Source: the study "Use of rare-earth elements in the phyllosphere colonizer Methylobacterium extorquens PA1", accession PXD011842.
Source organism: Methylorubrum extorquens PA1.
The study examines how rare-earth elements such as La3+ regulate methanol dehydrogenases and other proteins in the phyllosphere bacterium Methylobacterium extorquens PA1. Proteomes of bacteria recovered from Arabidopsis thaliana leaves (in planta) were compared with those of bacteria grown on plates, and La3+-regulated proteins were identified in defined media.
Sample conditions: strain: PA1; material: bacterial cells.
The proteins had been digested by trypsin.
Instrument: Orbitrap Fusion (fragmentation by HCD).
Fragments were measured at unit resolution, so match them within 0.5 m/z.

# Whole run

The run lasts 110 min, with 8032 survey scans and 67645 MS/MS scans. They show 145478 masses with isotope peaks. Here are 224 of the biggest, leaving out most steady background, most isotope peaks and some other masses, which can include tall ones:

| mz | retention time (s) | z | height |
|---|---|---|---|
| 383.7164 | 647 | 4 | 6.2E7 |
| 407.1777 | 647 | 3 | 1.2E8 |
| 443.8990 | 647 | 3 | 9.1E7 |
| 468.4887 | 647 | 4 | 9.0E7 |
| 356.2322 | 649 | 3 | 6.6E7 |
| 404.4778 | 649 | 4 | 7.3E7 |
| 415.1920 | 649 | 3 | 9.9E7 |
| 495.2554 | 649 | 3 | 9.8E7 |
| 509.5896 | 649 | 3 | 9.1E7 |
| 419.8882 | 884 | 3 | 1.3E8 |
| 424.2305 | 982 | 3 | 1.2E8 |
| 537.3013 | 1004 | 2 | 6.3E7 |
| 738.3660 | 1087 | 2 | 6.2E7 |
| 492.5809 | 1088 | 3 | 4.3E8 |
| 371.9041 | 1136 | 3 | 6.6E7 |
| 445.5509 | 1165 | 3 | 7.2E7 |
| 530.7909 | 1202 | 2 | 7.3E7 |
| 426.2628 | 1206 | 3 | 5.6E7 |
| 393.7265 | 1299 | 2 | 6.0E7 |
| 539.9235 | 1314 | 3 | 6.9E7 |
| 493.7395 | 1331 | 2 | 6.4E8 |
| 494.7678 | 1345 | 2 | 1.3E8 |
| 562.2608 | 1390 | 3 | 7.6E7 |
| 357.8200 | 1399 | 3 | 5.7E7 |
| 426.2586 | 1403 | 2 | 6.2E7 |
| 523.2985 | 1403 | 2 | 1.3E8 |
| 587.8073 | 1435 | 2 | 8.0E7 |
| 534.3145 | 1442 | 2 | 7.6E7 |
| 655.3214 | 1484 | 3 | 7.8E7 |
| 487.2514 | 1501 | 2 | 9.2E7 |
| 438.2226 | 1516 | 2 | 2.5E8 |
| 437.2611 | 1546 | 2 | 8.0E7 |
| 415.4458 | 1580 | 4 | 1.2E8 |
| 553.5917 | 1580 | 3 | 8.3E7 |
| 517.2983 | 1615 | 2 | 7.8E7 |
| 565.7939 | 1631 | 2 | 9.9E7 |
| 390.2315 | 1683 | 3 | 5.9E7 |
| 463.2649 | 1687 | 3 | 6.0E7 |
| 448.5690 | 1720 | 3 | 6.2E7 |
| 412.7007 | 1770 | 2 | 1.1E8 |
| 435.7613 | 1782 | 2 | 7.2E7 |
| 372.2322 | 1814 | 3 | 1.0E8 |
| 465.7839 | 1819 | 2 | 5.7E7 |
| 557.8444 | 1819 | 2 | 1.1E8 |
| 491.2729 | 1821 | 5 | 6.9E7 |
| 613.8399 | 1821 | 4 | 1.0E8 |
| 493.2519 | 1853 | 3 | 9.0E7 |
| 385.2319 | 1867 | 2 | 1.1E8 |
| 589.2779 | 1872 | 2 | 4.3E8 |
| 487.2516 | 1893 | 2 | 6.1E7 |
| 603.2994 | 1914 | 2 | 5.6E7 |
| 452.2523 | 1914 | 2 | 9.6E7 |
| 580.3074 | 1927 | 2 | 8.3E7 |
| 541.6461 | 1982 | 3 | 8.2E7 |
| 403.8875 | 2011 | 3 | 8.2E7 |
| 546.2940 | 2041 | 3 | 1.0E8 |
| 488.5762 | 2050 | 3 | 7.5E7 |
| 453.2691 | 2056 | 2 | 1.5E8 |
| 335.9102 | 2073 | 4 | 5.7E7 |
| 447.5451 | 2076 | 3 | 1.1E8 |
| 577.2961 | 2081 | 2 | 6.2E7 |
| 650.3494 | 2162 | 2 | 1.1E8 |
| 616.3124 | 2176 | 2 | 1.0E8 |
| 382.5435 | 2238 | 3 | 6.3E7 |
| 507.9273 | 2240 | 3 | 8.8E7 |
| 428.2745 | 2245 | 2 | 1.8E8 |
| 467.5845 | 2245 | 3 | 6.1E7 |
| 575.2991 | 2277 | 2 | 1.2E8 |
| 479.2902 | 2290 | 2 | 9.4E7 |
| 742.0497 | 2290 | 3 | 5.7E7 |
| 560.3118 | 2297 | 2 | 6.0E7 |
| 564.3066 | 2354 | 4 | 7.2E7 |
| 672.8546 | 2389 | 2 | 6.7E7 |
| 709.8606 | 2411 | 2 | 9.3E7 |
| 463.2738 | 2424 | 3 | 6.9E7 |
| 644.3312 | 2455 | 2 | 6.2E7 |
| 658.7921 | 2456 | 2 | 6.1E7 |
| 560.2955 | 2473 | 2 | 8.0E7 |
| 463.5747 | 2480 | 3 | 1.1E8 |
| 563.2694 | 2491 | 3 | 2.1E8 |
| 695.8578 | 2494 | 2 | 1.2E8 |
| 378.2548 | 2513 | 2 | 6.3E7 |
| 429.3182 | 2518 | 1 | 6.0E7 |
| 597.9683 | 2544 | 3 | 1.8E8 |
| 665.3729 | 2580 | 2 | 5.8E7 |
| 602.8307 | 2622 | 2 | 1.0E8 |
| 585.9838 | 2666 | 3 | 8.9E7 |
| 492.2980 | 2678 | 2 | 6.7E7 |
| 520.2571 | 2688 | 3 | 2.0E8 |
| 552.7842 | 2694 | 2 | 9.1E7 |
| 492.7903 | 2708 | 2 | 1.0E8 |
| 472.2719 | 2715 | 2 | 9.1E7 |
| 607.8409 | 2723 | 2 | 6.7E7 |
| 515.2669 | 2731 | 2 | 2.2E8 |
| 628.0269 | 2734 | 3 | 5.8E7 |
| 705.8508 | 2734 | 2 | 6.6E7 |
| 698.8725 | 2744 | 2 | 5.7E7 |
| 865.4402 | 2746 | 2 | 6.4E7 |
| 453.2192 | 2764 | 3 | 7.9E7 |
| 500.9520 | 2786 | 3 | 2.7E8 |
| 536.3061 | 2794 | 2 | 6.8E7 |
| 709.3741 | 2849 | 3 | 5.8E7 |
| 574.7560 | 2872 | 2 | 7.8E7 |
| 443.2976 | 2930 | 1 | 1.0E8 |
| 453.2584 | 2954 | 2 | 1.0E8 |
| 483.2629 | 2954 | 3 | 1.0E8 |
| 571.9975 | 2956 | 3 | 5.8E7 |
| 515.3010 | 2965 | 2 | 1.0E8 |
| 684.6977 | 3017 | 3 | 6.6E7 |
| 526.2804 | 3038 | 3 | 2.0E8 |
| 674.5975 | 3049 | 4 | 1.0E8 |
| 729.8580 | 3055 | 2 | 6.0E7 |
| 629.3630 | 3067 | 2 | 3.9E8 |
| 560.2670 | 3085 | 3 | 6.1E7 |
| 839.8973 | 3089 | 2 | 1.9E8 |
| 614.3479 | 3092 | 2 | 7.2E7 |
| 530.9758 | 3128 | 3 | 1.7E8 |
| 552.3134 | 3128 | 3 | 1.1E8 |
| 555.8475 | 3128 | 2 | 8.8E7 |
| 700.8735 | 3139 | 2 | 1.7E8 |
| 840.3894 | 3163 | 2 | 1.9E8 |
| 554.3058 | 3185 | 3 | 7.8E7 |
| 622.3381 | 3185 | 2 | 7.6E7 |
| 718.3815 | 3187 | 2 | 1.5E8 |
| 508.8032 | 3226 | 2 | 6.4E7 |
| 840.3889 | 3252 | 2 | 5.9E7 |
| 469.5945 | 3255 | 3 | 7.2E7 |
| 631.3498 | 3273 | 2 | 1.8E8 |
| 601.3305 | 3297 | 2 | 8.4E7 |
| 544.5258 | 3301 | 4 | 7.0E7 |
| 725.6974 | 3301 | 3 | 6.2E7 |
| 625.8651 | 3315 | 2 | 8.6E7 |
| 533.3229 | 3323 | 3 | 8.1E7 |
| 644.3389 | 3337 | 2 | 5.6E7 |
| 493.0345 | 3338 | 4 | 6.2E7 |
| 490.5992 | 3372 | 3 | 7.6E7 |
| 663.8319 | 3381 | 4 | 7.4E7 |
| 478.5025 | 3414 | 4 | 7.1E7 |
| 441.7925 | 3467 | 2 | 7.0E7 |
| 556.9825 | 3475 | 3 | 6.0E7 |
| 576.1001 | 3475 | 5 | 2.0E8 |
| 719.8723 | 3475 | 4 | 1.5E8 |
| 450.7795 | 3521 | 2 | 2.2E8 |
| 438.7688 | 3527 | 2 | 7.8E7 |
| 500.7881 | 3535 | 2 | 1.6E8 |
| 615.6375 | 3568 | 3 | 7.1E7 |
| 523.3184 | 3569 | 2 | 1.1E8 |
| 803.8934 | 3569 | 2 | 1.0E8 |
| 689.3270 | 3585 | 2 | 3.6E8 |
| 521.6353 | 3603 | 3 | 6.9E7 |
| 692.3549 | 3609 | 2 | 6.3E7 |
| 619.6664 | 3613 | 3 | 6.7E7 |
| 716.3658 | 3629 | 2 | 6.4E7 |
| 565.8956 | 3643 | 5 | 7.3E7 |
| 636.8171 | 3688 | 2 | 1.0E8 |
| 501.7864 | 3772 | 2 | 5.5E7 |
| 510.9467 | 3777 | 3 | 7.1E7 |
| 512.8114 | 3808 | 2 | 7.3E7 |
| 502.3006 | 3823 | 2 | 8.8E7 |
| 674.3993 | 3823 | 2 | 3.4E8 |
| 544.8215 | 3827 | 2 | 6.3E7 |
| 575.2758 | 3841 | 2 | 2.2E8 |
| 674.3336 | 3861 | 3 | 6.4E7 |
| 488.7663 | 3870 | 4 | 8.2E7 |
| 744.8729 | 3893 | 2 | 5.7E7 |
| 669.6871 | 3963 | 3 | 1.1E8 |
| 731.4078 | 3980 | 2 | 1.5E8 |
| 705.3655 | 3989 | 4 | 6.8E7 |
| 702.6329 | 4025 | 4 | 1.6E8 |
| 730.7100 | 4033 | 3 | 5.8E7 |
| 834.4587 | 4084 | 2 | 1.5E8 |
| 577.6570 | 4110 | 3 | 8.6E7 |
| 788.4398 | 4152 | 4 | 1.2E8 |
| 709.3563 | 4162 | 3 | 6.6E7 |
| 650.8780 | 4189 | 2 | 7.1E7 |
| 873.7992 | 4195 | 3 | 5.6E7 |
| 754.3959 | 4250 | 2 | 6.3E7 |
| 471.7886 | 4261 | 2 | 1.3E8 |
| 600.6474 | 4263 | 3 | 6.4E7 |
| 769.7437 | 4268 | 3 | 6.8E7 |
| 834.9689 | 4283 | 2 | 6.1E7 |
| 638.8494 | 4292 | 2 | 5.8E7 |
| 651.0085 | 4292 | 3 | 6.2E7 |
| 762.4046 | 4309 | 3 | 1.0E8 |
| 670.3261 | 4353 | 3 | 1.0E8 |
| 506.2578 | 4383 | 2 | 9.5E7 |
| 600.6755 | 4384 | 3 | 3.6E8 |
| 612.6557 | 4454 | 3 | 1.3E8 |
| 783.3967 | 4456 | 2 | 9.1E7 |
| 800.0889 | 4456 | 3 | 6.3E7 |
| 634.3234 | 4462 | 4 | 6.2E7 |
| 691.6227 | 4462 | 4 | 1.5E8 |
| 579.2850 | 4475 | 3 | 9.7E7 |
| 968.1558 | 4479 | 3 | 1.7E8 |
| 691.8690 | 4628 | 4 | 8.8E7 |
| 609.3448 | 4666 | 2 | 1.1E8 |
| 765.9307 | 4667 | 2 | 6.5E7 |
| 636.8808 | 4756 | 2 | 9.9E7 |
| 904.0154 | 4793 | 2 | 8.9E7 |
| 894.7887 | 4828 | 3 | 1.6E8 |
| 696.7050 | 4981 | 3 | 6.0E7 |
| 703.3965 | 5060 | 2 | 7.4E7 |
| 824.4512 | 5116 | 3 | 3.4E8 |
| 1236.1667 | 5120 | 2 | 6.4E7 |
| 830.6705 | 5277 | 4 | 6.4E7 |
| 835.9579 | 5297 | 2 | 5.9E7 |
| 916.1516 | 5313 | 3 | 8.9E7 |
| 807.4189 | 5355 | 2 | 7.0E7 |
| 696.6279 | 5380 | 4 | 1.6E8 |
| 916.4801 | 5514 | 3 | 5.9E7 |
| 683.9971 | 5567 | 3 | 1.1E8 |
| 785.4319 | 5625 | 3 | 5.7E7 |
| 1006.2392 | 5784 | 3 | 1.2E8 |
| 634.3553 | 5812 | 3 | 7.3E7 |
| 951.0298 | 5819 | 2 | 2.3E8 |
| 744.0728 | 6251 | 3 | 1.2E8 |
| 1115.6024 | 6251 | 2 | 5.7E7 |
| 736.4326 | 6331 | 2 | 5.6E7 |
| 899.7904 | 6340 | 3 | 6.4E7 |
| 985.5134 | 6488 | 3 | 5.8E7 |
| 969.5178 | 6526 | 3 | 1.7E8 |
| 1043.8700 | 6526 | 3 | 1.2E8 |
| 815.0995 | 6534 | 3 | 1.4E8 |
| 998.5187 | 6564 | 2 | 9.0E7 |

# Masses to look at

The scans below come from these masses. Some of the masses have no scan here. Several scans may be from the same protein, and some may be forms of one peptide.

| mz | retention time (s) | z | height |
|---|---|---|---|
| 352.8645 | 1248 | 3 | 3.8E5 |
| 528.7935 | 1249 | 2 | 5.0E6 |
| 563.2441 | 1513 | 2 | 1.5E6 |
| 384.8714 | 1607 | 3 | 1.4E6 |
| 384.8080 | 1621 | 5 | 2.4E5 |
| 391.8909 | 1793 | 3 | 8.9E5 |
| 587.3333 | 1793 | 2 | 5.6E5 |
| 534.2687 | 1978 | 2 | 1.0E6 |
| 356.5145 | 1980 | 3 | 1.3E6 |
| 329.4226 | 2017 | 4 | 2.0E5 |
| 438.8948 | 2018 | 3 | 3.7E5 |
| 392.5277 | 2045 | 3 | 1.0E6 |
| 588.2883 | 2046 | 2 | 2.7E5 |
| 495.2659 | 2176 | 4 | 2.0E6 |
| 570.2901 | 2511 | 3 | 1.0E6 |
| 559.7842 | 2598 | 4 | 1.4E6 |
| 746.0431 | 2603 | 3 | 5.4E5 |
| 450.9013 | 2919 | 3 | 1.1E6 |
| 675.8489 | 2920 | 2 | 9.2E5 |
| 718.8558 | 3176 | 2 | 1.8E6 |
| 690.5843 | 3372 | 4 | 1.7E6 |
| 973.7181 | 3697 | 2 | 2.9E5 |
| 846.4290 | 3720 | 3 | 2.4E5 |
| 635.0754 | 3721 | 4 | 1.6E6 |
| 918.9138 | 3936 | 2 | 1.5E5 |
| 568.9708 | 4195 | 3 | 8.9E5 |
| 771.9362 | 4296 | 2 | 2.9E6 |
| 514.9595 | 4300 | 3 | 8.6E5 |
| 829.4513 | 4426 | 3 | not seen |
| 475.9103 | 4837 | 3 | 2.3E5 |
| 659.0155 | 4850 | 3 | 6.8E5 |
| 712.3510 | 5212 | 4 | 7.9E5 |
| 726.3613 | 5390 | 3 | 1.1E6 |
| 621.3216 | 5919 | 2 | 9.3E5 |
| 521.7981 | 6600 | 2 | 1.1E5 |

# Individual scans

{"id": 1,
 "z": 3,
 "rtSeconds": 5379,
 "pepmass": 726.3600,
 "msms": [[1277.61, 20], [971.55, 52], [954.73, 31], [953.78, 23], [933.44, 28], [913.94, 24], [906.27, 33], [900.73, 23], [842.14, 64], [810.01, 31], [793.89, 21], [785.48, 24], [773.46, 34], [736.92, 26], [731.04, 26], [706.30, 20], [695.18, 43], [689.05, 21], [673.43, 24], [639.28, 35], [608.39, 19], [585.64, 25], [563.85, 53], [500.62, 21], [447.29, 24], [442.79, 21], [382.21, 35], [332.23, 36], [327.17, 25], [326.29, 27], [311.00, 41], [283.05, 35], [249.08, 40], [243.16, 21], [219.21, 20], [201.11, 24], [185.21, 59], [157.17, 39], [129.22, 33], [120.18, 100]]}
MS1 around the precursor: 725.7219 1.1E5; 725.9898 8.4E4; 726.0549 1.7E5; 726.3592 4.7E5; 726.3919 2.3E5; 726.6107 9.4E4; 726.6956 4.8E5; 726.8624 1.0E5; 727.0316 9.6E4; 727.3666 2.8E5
Annotation:
y3 447.29
y11 1277.61
y11++ 639.28
y13++ 785.48
y14++ 842.14
y17+++ 689.05
b2 185.21
b3 332.23
b5 608.39
y1-H2O 129.22
y2-H2O 243.16
a2 157.17
F immonium 120.18
Putative peptide: IAFYLYETASSLHSFWNK
Confidence: probable

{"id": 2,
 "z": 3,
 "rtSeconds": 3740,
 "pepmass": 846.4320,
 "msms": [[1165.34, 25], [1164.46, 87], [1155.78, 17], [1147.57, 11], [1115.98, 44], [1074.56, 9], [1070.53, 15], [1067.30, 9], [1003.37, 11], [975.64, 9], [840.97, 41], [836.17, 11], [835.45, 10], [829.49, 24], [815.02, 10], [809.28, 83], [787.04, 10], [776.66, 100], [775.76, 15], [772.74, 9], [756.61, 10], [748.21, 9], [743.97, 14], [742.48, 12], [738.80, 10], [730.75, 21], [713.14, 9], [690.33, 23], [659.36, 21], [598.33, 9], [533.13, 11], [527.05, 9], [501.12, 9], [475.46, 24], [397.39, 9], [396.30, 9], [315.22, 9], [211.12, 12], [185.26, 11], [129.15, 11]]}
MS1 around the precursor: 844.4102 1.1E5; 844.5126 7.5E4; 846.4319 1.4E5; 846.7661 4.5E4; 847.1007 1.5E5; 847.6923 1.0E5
Annotation:
y7++ 475.46
y11++ 748.21
y16++ 1003.37
y17++ 1067.30
y18++ 1115.98
y19++ 1164.46
y19+++ 776.66
b2 211.12
b5 or y8++ 533.13
y10++ or a7 690.33
Putative peptide: LPPPKGQLPDDWEDREQTLFR
Confidence: probable

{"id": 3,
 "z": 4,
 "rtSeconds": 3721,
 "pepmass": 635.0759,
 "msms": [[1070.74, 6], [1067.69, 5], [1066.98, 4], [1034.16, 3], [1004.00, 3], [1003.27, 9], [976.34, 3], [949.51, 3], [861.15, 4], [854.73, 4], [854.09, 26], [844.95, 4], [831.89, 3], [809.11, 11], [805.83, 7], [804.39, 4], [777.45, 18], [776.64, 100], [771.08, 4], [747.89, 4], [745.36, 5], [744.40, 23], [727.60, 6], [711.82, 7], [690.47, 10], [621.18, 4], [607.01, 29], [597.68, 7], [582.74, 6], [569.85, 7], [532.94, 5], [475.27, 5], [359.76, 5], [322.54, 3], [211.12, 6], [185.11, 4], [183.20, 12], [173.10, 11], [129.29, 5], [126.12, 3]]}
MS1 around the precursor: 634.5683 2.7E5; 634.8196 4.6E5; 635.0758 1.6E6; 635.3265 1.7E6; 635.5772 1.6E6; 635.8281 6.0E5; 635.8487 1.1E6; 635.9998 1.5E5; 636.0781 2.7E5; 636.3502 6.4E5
The same neutral mass as scan 2, at another charge and at about the same time. The peaks in common include that scan's b2, y7++, y11++, y16++, y17++ and y19+++.
Annotation:
y7 949.51
y7++ 475.27
y8++ 532.94
y11++ 747.89
y13++ 854.09
y16++ 1003.27
y17++ 1066.98
y18+++ 744.40
y19+++ 776.64
y20+++ 809.11
b2 211.12
b7++ 359.76
y13-H2O++ 844.95
a2 183.20
y10++ or a7 690.47
Putative peptide: LPPPKGQLPDDWEDREQTLFR
Confidence: confident

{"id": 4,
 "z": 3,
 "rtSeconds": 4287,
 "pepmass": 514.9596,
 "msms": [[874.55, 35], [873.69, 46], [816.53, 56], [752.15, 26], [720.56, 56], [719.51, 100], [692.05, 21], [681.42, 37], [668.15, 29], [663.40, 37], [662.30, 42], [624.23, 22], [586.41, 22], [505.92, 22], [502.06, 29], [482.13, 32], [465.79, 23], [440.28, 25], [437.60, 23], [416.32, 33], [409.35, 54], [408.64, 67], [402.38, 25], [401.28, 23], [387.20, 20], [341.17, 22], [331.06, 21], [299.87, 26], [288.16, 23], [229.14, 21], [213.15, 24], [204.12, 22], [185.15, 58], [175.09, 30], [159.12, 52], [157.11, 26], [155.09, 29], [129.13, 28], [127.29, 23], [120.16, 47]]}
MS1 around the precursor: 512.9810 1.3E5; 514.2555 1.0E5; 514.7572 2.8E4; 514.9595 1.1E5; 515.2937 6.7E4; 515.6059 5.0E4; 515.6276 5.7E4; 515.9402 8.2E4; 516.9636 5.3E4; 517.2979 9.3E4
Annotation:
y1 175.09
y2 288.16
y3 402.38
y5 662.30
y6 719.51
y7 816.53
y7++ 408.64
y8 873.69
y8++ 437.60
b2 213.15
y1-H2O 157.11
b11-H2O++ 505.92
a2 185.15
F immonium 120.16
y6 iso1 720.56
Putative peptide: IVEASVAGPGFINLR
Confidence: confident

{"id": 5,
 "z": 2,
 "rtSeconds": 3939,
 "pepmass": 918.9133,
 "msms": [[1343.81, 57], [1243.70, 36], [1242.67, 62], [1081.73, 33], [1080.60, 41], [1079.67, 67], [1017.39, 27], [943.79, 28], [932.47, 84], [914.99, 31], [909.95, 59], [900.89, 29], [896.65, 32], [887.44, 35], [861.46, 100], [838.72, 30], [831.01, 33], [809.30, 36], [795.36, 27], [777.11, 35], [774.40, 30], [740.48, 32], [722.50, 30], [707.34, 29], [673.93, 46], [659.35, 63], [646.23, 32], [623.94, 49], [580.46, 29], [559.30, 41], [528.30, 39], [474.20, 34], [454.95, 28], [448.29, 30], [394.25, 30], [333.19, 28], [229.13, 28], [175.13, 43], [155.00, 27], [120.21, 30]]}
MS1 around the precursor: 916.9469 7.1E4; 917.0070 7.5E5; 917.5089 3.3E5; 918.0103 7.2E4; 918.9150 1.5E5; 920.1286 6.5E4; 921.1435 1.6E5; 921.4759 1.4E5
Annotation:
y5 659.35
y6 774.40
y7 861.46
y8 932.47
y9 1079.67
y10 1242.67
y11 1343.81
y4-H2O 528.30
b8-H2O 887.44
y1 or a2 175.13
precursor-H2O++ 909.95
F immonium 120.21
y9 iso1 1080.60
y10 iso1 1243.70
Putative peptide: SDGSFTYFASDIAYHR
Confidence: confident

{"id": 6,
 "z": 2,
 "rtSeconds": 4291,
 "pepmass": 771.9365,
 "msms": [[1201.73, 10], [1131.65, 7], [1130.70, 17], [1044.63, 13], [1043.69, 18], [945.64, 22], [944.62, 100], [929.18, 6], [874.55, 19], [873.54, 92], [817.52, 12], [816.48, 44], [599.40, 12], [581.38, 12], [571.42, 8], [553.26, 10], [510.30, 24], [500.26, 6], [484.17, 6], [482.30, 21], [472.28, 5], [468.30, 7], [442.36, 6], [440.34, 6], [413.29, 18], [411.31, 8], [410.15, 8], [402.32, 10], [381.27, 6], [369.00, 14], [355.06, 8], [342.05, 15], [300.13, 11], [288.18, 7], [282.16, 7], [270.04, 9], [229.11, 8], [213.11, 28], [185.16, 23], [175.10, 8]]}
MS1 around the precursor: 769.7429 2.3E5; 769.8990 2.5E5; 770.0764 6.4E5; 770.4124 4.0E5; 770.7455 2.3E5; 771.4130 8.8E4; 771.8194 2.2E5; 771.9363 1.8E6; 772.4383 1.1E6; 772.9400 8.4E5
The same neutral mass as scan 4, in a different charge state and at about the same time. The peaks in common include that scan's b2, y1, y2, y3, y7 and y8.
Annotation:
y1 175.10
y2 288.18
y3 402.32
y7 816.48
y8 873.54
y9 944.62
y10 1043.69
y11 1130.70
y12 1201.73
b2 213.11
b4 413.29
b5 500.26
b6 599.40
b5-H2O 482.30
b6-H2O 581.38
a2 185.16
a5 472.28
a6 571.42
y7 iso1 817.52
y8 iso1 874.55
y9 iso1 945.64
y10 iso1 1044.63
y11 iso1 1131.65
Putative peptide: IVEASVAGPGFINLR
Confidence: confident

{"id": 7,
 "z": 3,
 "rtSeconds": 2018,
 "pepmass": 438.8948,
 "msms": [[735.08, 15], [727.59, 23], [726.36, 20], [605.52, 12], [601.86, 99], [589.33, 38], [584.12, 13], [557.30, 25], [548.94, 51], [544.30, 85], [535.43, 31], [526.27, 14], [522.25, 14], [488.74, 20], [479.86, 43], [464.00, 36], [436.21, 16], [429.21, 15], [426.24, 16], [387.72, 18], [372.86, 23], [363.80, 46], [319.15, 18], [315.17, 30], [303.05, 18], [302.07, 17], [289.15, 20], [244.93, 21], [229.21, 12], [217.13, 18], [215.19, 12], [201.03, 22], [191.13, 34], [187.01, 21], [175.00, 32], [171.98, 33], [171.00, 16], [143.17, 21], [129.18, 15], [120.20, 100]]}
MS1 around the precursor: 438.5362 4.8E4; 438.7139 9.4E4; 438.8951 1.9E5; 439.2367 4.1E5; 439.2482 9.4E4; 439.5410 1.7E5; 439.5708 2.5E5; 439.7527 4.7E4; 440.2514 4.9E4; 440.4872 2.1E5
Annotation:
y1 175.00
y2 289.15
y3 426.24
y7++ 464.00
y9++ 548.94
b2-H2O 201.03
b8-H2O++ 436.21
a2 191.13
y5++ or b7++ 363.80
y4 or b6 589.33
y5 or b7 726.36
F immonium 120.20
Putative peptide: AFGLSIHYHNR
Confidence: confident

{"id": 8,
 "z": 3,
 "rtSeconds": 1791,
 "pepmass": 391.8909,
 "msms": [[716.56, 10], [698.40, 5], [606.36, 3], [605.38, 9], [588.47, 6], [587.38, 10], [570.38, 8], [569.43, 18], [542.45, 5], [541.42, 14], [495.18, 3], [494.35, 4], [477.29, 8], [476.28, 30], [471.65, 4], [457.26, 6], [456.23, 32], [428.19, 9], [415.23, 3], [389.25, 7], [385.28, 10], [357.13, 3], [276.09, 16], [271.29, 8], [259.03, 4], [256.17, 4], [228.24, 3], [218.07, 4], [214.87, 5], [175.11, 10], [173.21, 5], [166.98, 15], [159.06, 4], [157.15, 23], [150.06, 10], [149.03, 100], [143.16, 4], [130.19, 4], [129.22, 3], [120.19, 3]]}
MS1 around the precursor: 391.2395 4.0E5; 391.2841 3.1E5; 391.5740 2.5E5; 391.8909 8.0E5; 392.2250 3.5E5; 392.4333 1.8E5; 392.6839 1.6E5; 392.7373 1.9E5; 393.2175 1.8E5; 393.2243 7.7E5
Annotation:
y1 175.11
y2 276.09
y3 389.25
y4 476.28
y5 605.38
b2 256.17
b3 385.28
b4 456.23
b5 569.43
b6 698.40
y1-H2O 157.15
a2 228.24
a3 357.13
a4 428.19
b4 iso1 457.26
y4 iso1 477.29
b5 iso1 570.38
y5 iso1 606.36
Putative peptide: VREALESLTR
Confidence: confident

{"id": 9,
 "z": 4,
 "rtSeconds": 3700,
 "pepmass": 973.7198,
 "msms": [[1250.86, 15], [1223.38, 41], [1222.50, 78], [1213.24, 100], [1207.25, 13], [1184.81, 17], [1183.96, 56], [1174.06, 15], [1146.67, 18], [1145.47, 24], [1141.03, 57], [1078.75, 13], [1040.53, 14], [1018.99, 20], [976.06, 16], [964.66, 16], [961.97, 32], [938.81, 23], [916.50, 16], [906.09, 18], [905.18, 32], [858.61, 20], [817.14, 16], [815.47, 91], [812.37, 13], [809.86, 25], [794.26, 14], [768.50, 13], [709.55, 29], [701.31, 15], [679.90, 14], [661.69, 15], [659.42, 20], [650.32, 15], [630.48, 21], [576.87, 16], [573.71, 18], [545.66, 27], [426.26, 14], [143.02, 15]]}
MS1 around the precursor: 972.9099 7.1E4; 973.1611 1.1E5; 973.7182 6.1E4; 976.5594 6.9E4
Annotation:
y4 426.26
y11 1145.47
y12++ 630.48
y14++ 709.55
y17++ 905.18
y18++ 961.97
y19++ 1018.99
y23++ 1174.06
y24++ 1222.50
y24+++ 815.47
y30+++ 1040.53
y31+++ 1078.75
y33+++ 1141.03
y34+++ 1183.96
b2 143.02
b13++ 659.42
y11 iso1 1146.67
Putative peptide: AALSEGENFGRGQMPGGPVNIEYVSANPTGPMHVGHGR picked at isotope +1
Confidence: likely
Next best: AALSEGENFGRGQMPGGPVNIEYVSAN[Deamidated]PTGPMHVGHGR - unlikely; AALSEGENFGRGQMPGGPVN[Deamidated]IEYVSANPTGPMHVGHGR - unlikely

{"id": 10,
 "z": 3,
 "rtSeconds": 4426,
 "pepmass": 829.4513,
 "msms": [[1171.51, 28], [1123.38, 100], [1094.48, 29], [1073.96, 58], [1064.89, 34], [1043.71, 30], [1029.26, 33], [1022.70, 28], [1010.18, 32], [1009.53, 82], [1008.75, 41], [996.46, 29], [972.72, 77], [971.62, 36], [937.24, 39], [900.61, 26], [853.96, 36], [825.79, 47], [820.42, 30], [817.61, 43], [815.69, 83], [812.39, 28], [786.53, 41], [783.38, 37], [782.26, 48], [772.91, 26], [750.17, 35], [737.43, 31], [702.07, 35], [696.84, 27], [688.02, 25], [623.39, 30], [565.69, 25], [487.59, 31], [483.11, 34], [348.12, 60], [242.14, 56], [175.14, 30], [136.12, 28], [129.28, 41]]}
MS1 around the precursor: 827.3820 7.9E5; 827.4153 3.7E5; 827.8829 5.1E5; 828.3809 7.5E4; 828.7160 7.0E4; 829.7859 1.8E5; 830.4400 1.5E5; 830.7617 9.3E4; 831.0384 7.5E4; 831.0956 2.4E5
Annotation:
y9 900.61
y10 971.62
y20++ 1009.53
y21++ 1073.96
y22++ 1123.38
y23+++ 782.26
b2 242.14
b7 820.42
b13++ 702.07
b18++ 937.24
b19++ 972.72
b20++ 1029.26
Putative peptide: [Carbamyl]-VVVEPPRDASHGDLATNAALVLAK
Confidence: unlikely

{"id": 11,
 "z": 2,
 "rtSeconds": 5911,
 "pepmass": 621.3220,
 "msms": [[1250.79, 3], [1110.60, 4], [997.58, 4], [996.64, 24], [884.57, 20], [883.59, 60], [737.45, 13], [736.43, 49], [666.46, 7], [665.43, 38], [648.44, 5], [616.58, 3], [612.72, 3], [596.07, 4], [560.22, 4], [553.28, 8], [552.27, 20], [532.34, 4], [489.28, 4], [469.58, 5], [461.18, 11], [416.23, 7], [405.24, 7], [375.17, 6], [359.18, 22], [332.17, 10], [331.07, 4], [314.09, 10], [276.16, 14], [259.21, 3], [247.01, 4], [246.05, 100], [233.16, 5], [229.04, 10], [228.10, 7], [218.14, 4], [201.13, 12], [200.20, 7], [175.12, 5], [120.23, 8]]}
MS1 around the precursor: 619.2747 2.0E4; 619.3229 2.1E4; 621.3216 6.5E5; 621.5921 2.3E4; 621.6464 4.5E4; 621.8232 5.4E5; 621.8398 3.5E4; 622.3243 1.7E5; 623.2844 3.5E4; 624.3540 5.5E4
Annotation:
y1 175.12
y2 276.16
y3 405.24
y4 552.27
y5 665.43
y6 736.43
y7 883.59
y8 996.64
y9 1110.60
b2 246.05
b3 359.18
y2-NH3 259.21
y5-NH3 648.44
b2-H2O 228.10
b2-NH3 229.04
b4-NH3 489.28
b5-NH3 560.22
a2 218.14
a3 331.07
F immonium 120.23
y4 iso1 553.28
y5 iso1 666.46
y6 iso1 737.45
y7 iso1 884.57
y8 iso1 997.58
Putative peptide: MNIFALFETR
Confidence: confident

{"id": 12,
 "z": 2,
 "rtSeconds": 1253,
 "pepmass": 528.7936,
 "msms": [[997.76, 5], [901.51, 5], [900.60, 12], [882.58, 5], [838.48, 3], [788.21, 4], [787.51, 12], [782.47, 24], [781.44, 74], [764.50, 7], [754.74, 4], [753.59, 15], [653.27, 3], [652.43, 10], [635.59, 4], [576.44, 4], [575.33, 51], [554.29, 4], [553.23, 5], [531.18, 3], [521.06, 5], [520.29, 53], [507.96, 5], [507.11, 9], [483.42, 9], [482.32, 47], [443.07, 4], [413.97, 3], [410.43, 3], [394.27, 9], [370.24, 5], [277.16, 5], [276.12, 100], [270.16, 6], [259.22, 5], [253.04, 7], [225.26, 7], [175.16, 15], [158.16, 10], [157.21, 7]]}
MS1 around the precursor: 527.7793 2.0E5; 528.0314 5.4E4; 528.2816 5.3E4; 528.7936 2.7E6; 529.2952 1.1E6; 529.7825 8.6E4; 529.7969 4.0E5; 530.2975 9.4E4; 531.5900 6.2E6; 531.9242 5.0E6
Annotation:
y1 175.16
y2 276.12
y5 575.33
y7 787.51
y7++ 394.27
y8 900.60
b2 270.16
b4 482.32
b5 553.23
b6 652.43
b7 781.44
y1-H2O 157.21
y1-NH3 158.16
y2-NH3 259.22
b7-NH3 764.50
b4 iso1 483.42
y5 iso1 576.44
b6 iso1 653.27
b7 iso1 782.47
y8 iso1 901.51
Putative peptide: RLPDAVETR
Confidence: confident

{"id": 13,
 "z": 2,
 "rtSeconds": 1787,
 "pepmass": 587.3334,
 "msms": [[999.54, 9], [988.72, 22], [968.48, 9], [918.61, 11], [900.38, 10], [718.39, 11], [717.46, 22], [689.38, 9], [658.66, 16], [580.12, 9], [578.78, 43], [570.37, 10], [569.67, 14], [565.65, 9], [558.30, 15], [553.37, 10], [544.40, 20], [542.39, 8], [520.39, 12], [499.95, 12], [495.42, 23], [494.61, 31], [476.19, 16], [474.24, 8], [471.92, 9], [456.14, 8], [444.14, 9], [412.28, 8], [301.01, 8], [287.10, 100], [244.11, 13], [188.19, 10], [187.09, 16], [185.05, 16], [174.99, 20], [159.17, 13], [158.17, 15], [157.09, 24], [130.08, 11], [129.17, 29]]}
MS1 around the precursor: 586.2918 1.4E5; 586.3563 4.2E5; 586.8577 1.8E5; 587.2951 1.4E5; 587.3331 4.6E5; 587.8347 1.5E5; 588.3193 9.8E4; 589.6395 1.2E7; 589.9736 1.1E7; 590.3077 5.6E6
The same neutral mass as scan 8, in a different charge state and at about the same time. Recurring here: that scan's b4, y1 and y4.
Annotation:
y1 174.99
y4 476.19
y8 918.61
b4 456.14
b9 999.54
y1-H2O 157.09
y8-H2O 900.38
precursor-H2O++ 578.78
Putative peptide: VREALESLTR
Confidence: confident

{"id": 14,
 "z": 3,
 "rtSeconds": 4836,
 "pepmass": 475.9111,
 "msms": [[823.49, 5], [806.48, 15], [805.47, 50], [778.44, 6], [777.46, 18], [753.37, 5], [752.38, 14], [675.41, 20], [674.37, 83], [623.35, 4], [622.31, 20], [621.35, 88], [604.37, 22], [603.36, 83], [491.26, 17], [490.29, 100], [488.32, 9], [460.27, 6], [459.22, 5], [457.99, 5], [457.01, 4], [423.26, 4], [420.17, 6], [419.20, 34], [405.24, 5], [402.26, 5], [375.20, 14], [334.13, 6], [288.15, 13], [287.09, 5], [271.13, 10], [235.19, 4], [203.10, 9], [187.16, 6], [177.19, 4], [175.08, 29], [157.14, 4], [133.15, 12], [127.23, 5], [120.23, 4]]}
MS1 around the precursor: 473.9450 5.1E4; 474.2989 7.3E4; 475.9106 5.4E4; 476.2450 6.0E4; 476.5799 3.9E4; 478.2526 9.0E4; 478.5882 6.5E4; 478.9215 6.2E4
Annotation:
y1 175.08
y2 288.15
y3 419.20
y4 490.29
y5 621.35
y6 752.38
y7 823.49
b3 375.20
b4 488.32
b5 603.36
b6 674.37
b7 805.47
y1-H2O 157.14
y2-NH3 271.13
y3-NH3 402.26
b2-NH3 287.09
a7 777.46
F immonium 120.23
y3 iso1 420.17
y4 iso1 491.26
b5 iso1 604.37
y5 iso1 622.31
b6 iso1 675.41
y6 iso1 753.37
b7 iso1 806.48
Putative peptide: RFAIDAMMAMIR
Confidence: confident

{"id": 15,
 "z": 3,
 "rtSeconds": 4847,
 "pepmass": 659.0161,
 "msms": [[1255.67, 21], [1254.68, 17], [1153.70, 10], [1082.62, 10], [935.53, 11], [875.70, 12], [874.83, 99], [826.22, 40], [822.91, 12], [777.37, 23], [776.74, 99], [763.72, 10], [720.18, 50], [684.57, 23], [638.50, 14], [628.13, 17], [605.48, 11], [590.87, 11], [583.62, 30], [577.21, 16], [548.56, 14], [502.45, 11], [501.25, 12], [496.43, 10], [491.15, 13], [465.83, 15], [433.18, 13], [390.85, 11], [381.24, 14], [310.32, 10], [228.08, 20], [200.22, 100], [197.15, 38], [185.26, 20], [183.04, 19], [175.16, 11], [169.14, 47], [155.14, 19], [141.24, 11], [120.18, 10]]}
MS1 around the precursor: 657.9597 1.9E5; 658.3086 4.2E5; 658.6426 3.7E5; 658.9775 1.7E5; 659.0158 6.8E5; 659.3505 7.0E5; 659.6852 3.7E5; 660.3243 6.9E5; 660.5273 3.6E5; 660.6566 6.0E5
Annotation:
y1 175.16
y3 433.18
y5 605.48
y8 935.53
y9 1082.62
y10 1153.70
y10++ 577.21
y11 1254.68
y11++ 628.13
y12++ 684.57
y13++ 720.18
y14++ 776.74
y15++ 826.22
y16++ 874.83
y16+++ 583.62
b2 228.08
a2 200.22
F immonium 120.18
Putative peptide: NIPVIAITAFAMKGDEER
Confidence: confident

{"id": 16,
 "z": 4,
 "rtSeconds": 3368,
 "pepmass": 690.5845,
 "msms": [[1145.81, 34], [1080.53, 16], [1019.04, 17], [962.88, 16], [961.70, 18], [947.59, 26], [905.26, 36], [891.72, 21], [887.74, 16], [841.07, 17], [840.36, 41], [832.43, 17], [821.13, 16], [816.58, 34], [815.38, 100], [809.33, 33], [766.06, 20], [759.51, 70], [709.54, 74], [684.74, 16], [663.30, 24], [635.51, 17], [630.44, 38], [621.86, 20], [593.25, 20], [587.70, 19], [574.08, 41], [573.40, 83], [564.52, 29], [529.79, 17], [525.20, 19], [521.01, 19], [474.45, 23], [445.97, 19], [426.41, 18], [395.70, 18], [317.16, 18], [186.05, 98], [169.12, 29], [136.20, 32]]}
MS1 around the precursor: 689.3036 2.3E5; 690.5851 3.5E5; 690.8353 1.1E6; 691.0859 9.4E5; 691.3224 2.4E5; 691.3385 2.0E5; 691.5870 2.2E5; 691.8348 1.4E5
Annotation:
y4 426.41
y5 525.20
y8++ 445.97
y9 947.59
y9++ 474.45
y11++ 573.40
y12++ 630.44
y14++ 709.54
y16++ 840.36
y17++ 905.26
y18++ 961.70
y24+++ 815.38
b2 186.05
b3 317.16
b11 1080.53
b2-NH3 169.12
Y immonium 136.20
Putative peptide: GQMPGGPVNIEYVSANPTGPMHVGHGR
Confidence: probable

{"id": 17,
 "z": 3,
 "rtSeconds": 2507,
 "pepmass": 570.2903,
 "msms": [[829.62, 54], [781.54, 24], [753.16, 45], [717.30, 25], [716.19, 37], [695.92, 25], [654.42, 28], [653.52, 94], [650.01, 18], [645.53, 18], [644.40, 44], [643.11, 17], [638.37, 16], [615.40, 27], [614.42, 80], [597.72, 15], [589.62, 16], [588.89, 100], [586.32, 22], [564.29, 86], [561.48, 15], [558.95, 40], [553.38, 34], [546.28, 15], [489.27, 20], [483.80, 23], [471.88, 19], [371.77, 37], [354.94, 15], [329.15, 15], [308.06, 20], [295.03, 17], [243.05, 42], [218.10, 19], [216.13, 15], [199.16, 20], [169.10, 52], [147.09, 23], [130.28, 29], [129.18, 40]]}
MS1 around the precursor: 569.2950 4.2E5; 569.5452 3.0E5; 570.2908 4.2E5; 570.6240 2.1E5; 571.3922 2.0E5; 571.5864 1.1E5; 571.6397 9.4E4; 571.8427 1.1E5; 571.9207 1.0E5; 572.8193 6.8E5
Annotation:
y1 147.09
y2 218.10
y6 614.42
y6++ 308.06
y7++ 371.77
y8 829.62
y9++ 471.88
y10++ 553.38
y11++ 588.89
y1-H2O 129.18
b2-H2O 169.10
b6-H2O 586.32
a3 216.13
b12-H2O++ or y12-H2O++ 644.40
y12++ or b12++ 653.52
precursor-H2O+++ 564.29
y6 iso1 615.40
Putative peptide: EGGC[Carbamidomethyl]EAYLSKPISVAK
Confidence: confident

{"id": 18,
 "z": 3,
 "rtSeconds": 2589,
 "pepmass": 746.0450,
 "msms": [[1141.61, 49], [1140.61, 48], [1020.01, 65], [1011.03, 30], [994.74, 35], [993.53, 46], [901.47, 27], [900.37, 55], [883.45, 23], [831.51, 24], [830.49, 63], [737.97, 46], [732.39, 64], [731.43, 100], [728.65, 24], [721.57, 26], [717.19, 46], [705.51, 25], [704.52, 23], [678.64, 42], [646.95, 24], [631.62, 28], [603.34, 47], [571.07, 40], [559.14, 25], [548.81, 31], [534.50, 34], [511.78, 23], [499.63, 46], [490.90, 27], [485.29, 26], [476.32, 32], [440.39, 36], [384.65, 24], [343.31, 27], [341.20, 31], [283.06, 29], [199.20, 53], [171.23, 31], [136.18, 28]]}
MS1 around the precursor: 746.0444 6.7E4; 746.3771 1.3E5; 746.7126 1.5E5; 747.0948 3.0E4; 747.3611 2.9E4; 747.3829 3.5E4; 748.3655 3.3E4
Annotation:
y4 440.39
y5 603.34
y6 731.43
y7 830.49
y8 993.53
y9 1140.61
y9++ 571.07
b2 199.20
b8 900.37
b9++ 499.63
b10++ 548.81
b8-NH3 883.45
a2 171.23
Y immonium 136.18
y7 iso1 831.51
b8 iso1 901.47
Putative peptide: VVEQSKDNPVFYVQYGHAR
Confidence: confident

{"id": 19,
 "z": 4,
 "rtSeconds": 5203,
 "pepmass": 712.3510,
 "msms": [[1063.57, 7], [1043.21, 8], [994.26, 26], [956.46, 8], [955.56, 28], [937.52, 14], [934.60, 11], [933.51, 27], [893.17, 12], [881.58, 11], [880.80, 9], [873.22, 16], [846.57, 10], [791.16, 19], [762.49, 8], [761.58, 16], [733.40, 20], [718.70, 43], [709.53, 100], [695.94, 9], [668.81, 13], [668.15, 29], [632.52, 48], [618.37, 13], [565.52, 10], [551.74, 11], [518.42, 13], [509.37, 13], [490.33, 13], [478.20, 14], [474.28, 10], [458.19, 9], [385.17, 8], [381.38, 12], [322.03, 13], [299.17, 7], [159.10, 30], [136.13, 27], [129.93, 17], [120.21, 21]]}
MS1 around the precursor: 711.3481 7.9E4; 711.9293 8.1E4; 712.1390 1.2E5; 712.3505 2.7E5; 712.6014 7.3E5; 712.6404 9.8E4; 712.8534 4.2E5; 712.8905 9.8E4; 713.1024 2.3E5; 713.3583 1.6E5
Annotation:
y4 490.33
y5 618.37
y6 733.40
y7 846.57
y8 933.51
b9++ 518.42
b11++ 632.52
b12++ 668.15
b13++ 718.70
b15++ 893.17
b13-H2O++ 709.53
b14-H2O++ 791.16
Y immonium 136.13
W immonium 159.10
y8 iso1 934.60
Putative peptide: RVPSHIEESLDATYWESLDQMLAR
Confidence: probable

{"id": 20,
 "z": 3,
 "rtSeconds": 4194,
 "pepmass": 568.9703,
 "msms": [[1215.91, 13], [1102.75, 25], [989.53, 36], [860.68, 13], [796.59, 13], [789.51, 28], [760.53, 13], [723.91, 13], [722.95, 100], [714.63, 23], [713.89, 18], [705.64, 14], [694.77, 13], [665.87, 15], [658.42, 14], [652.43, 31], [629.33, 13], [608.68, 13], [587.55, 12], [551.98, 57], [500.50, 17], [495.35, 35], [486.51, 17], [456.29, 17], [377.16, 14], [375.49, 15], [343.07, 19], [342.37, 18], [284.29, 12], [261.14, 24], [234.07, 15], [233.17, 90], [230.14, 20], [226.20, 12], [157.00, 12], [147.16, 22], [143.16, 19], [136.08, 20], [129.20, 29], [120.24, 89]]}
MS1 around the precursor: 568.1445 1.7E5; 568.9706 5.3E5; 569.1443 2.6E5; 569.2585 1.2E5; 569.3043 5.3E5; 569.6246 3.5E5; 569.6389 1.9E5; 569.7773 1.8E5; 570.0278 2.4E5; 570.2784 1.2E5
Annotation:
y1 147.16
y6 652.43
y7 789.51
y9 989.53
y9++ 495.35
y10 1102.75
y10++ 551.98
y11++ 608.68
y12++ 665.87
y13++ 722.95
y14++ 796.59
b2 261.14
y1-H2O 129.20
y9-H2O++ 486.51
y13-H2O++ 713.89
a2 233.17
b13-H2O++ or y13-NH3++ 714.63
F immonium 120.24
Y immonium 136.08
Putative peptide: LFNDLLEAHGYATLK
Confidence: confident

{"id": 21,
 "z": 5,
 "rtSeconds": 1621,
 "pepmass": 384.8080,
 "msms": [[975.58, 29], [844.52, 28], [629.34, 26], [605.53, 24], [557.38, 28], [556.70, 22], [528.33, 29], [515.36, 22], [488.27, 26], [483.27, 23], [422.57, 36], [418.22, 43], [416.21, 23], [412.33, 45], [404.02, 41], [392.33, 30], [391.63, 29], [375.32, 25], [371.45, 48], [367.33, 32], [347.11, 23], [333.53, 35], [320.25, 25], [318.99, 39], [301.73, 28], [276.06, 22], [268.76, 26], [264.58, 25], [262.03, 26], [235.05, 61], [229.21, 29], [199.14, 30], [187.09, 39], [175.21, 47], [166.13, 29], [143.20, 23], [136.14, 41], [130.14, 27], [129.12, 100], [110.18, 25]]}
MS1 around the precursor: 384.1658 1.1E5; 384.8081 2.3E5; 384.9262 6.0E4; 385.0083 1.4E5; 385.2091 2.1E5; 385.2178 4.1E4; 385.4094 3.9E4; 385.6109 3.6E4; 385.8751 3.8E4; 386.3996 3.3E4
Annotation:
y1 175.21
y4 528.33
y5 629.34
y8 844.52
y9 975.58
y9++ 488.27
y10++ 556.70
y11++ 605.53
y11+++ 404.02
H immonium 110.18
Putative peptide: TGKVVLLPHMGSATHESR
Confidence: confident

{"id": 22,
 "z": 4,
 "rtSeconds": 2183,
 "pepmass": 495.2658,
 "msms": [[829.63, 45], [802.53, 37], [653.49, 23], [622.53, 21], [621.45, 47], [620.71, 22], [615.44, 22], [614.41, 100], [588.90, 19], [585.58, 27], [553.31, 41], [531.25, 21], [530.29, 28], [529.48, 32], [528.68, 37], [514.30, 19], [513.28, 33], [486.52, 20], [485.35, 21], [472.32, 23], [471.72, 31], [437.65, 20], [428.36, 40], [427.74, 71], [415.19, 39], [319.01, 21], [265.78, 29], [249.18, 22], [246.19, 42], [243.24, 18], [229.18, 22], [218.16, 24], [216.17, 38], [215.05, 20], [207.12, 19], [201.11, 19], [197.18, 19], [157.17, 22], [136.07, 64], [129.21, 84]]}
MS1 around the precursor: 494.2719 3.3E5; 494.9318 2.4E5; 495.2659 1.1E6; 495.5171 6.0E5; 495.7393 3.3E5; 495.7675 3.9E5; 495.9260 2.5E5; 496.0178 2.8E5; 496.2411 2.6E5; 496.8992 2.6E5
Compared with scan 17, the neutral mass is about 269.19 Da heavier. Recurring here: scan 17's y2, y6, y8, y9++, y10++ and y11++.
Annotation:
y2 218.16
y6 614.41
y8 829.63
y9++ 471.72
y10++ 553.31
y11++ 588.90
y12++ 653.49
b5 513.28
y1-H2O 129.21
y2-NH3 201.11
a5 485.35
Y immonium 136.07
y6 iso1 615.44
Putative peptide: IREGGC[Carbamidomethyl]EAYLSKPISVAK
Confidence: confident

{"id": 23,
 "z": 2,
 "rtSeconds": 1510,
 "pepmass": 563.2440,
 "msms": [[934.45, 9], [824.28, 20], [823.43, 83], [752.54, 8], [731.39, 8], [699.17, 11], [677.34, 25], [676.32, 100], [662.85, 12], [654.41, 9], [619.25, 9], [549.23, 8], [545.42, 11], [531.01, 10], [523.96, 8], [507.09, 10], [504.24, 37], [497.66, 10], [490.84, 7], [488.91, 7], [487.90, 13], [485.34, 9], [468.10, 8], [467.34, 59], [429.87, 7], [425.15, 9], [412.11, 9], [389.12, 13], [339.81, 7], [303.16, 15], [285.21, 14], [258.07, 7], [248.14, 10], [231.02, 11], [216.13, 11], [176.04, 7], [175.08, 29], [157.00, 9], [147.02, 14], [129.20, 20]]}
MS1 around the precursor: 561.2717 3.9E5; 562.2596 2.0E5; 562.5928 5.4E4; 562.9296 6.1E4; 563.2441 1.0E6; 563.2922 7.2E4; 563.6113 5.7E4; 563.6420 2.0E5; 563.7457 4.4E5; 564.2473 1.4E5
Annotation:
y3 389.12
y4 504.24
y5 619.25
y6 676.32
y7 823.43
y7++ 412.11
b3 303.16
b5 507.09
y8-H2O++ 467.34
b2-H2O 157.00
b3-H2O 285.21
a2 147.02
b2 or y1 175.08
y8-NH3 or b9-NH3 934.45
y6 iso1 677.34
y7 iso1 824.28
Putative peptide: SSQFGDDVDR
Confidence: confident

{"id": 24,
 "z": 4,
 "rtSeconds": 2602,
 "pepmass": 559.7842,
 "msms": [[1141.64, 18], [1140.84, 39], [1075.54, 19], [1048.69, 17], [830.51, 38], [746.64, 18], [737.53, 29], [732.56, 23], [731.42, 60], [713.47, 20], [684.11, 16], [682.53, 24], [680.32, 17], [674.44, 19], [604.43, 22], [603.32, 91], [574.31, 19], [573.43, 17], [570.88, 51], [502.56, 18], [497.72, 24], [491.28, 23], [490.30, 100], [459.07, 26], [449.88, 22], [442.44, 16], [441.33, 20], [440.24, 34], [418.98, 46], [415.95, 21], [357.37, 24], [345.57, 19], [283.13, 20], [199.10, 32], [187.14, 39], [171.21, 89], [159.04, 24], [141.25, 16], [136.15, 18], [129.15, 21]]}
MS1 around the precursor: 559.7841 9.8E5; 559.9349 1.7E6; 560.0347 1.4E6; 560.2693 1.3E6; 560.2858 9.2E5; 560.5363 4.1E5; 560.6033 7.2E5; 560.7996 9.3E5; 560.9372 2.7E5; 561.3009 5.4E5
Same neutral mass as scan 18, in a different charge state and at about the same time. The peaks in common include scan 18's b2, y4, y5, y6, y7 and y9++.
Annotation:
y4 440.24
y5 603.32
y6 731.42
y7 830.51
y7++ 415.95
y9++ 570.88
y17+++ 680.32
b2 199.10
b9-H2O++ 490.30
a2 171.21
y6-H2O or y18+++ 713.47
Y immonium 136.15
y5 iso1 604.43
y6 iso1 732.56
Putative peptide: VVEQSKDNPVFYVQYGHAR
Confidence: probable

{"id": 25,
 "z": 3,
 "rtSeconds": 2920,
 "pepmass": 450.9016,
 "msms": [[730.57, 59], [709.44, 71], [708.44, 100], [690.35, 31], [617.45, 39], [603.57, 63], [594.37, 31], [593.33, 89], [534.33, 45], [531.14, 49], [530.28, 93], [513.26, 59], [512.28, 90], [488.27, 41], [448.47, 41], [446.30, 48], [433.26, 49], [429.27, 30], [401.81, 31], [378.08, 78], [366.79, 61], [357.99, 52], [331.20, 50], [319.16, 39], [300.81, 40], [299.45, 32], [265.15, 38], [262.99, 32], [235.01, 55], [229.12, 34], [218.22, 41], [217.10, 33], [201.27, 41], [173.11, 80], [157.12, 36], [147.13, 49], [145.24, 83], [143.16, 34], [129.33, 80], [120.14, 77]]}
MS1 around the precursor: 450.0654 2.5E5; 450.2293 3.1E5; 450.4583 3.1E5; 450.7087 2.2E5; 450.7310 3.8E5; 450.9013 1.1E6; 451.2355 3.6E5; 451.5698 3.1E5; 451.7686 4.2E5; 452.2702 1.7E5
Annotation:
y1 147.13
y2 218.22
y3 331.20
y4 446.30
y5 593.33
y6 708.44
b4 429.27
b5 530.28
F immonium 120.14
y5 iso1 594.37
Putative peptide: KNDATLDFDLAK
Confidence: confident

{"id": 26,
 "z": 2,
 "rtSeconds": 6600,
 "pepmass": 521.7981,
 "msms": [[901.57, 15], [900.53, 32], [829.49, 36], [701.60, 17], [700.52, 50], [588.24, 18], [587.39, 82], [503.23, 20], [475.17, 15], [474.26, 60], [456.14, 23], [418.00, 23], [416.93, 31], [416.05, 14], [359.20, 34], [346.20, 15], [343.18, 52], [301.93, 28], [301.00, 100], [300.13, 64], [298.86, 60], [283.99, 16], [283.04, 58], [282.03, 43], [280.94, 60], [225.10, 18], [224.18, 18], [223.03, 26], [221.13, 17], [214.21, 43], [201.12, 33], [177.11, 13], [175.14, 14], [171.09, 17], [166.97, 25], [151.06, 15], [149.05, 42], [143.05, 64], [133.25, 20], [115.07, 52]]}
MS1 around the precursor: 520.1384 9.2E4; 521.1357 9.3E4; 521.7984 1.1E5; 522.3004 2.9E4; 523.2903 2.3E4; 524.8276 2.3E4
Annotation:
y1 175.14
y3 359.20
y4 474.26
y5 587.39
y6 700.52
y7 829.49
y8 900.53
b1 143.05
b2 214.21
b3 343.18
a1 115.07
y4 iso1 475.17
y5 iso1 588.24
y6 iso1 701.60
y8 iso1 901.57
Putative peptide: [Carbamyl]-VAELLDALR
Confidence: probable

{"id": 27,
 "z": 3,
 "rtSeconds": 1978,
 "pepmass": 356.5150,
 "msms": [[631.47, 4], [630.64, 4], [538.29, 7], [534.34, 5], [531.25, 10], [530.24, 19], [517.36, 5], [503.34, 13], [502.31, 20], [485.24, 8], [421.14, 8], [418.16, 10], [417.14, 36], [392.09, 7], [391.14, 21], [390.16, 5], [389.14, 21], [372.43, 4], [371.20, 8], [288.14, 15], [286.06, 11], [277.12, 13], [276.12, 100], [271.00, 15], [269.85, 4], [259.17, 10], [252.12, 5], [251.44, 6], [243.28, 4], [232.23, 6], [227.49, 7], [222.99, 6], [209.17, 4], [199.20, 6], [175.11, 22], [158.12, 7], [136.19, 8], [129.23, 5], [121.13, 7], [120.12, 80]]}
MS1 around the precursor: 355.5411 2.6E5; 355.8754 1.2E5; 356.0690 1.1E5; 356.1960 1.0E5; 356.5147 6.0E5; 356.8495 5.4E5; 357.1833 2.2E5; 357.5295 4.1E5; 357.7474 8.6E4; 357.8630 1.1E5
Annotation:
y1 175.11
y2 276.12
y3 391.14
y4 538.29
y4++ 269.85
b2 288.14
b3 417.14
b3++ 209.17
b4 530.24
y1-NH3 158.12
y2-NH3 259.17
b2-NH3 271.00
a3 389.14
F immonium 120.12
y3 iso1 392.09
b3 iso1 418.16
Putative peptide: MRELFDTR
Confidence: confident

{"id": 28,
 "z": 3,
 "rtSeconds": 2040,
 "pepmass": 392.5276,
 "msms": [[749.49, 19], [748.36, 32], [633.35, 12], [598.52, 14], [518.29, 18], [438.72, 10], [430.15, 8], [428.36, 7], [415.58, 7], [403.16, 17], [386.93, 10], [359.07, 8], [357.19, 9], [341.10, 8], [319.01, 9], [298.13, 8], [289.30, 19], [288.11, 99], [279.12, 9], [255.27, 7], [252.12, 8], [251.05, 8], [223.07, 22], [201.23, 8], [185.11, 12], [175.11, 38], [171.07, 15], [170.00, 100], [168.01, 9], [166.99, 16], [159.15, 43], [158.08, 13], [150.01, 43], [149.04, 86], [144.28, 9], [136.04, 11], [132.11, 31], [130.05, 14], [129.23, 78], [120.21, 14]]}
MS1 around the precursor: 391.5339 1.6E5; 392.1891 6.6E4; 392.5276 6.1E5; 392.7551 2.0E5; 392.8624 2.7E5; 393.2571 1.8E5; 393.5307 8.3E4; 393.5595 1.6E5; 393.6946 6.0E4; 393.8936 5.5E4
Annotation:
y1 175.11
y2 288.11
y3 403.16
y4 518.29
y5 633.35
y6 748.36
y7++ 438.72
b3 428.36
y1-NH3 158.08
W immonium 159.15
y6 iso1 749.49
Putative peptide: WLKDDDDLR
Confidence: confident

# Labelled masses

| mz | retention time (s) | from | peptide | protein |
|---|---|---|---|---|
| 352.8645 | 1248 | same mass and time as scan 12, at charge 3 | RLPDAVETR | D-glycerate dehydrogenase (A0A1S1P7U0) |
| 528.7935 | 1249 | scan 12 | RLPDAVETR | D-glycerate dehydrogenase (A0A1S1P7U0) |
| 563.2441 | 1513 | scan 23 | SSQFGDDVDR | argS |
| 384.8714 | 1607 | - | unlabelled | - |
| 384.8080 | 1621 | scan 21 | TGKVVLLPHMGSATHESR | D-glycerate dehydrogenase (A0A1S1P7U0) |
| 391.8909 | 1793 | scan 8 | VREALESLTR | argS |
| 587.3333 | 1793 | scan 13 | VREALESLTR | argS |
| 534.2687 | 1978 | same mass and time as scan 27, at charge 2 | MRELFDTR | D-glycerate dehydrogenase (A0A1S1P7U0) |
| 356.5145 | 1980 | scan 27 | MRELFDTR | D-glycerate dehydrogenase (A0A1S1P7U0) |
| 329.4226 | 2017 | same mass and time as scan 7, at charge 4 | AFGLSIHYHNR | D-glycerate dehydrogenase (A0A1S1P7U0) |
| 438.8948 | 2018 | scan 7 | AFGLSIHYHNR | D-glycerate dehydrogenase (A0A1S1P7U0) |
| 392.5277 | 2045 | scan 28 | WLKDDDDLR | Response regulator (A0A1S1P5L4) |
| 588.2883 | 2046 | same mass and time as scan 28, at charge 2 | WLKDDDDLR | Response regulator (A0A1S1P5L4) |
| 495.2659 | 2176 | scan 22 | IREGGC[Carbamidomethyl]EAYLSKPISVAK | Response regulator (A0A1S1P5L4) |
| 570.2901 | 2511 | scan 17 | EGGC[Carbamidomethyl]EAYLSKPISVAK | Response regulator (A0A1S1P5L4) |
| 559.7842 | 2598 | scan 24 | VVEQSKDNPVFYVQYGHAR | argS |
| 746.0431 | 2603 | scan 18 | VVEQSKDNPVFYVQYGHAR | argS |
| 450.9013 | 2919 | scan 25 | KNDATLDFDLAK | argS |
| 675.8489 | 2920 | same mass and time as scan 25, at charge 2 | KNDATLDFDLAK | argS |
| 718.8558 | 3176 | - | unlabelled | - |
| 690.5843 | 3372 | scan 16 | GQMPGGPVNIEYVSANPTGPMHVGHGR | argS |
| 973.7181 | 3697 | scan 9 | AALSEGENFGRGQMPGGPVNIEYVSANPTGPMHVGHGR picked at isotope +1 (uncertain) | argS |
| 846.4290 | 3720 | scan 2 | LPPPKGQLPDDWEDREQTLFR | argS |
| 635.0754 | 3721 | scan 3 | LPPPKGQLPDDWEDREQTLFR | argS |
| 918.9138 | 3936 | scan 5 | SDGSFTYFASDIAYHR | argS |
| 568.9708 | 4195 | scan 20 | LFNDLLEAHGYATLK | Response regulator (A0A1S1P5L4) |
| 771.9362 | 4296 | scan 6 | IVEASVAGPGFINLR | argS |
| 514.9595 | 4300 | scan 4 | IVEASVAGPGFINLR | argS |
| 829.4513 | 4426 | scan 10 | [Carbamyl]-VVVEPPRDASHGDLATNAALVLAK (only a guess) | argS, if the peptide is right |
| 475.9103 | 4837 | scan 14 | RFAIDAMMAMIR | argS |
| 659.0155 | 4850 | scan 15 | NIPVIAITAFAMKGDEER | Response regulator (A0A1S1P5L4) |
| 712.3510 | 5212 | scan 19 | RVPSHIEESLDATYWESLDQMLAR | D-glycerate dehydrogenase (A0A1S1P7U0) |
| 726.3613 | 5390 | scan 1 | IAFYLYETASSLHSFWNK | argS |
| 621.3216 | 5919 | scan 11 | MNIFALFETR | argS |
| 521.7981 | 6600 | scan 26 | [Carbamyl]-VAELLDALR | argS |

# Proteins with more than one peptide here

- Scans 1, 2, 3, 4, 5, 6, 8, 9, 11, 13, 14, 16, 18, 23, 24, 25 and 26: 13 peptides of Arginine--tRNA ligase (argS, A9W7L3, Methylorubrum extorquens). These scans cover residues 1-20, 79-93, 105-142, 234-245, 272-280, 290-320, 325-340, 428-458 and 520-537 of its 585 residues. Scan 10 may belong here too.
- Scans 7, 12, 19, 21 and 27: 5 peptides of D-glycerate dehydrogenase (BK022_06510, A0A1S1P7U0, Methylorubrum extorquens). These scans cover residues 15-31, 174-184, 186-209 and 288-305 of its 334 residues.
- Scans 15, 17, 20, 22 and 28: 5 peptides of Response regulator (BK022_20790, A0A1S1P5L4, Methylorubrum extorquens). These scans cover residues 17-31 and 67-111 of its 126 residues.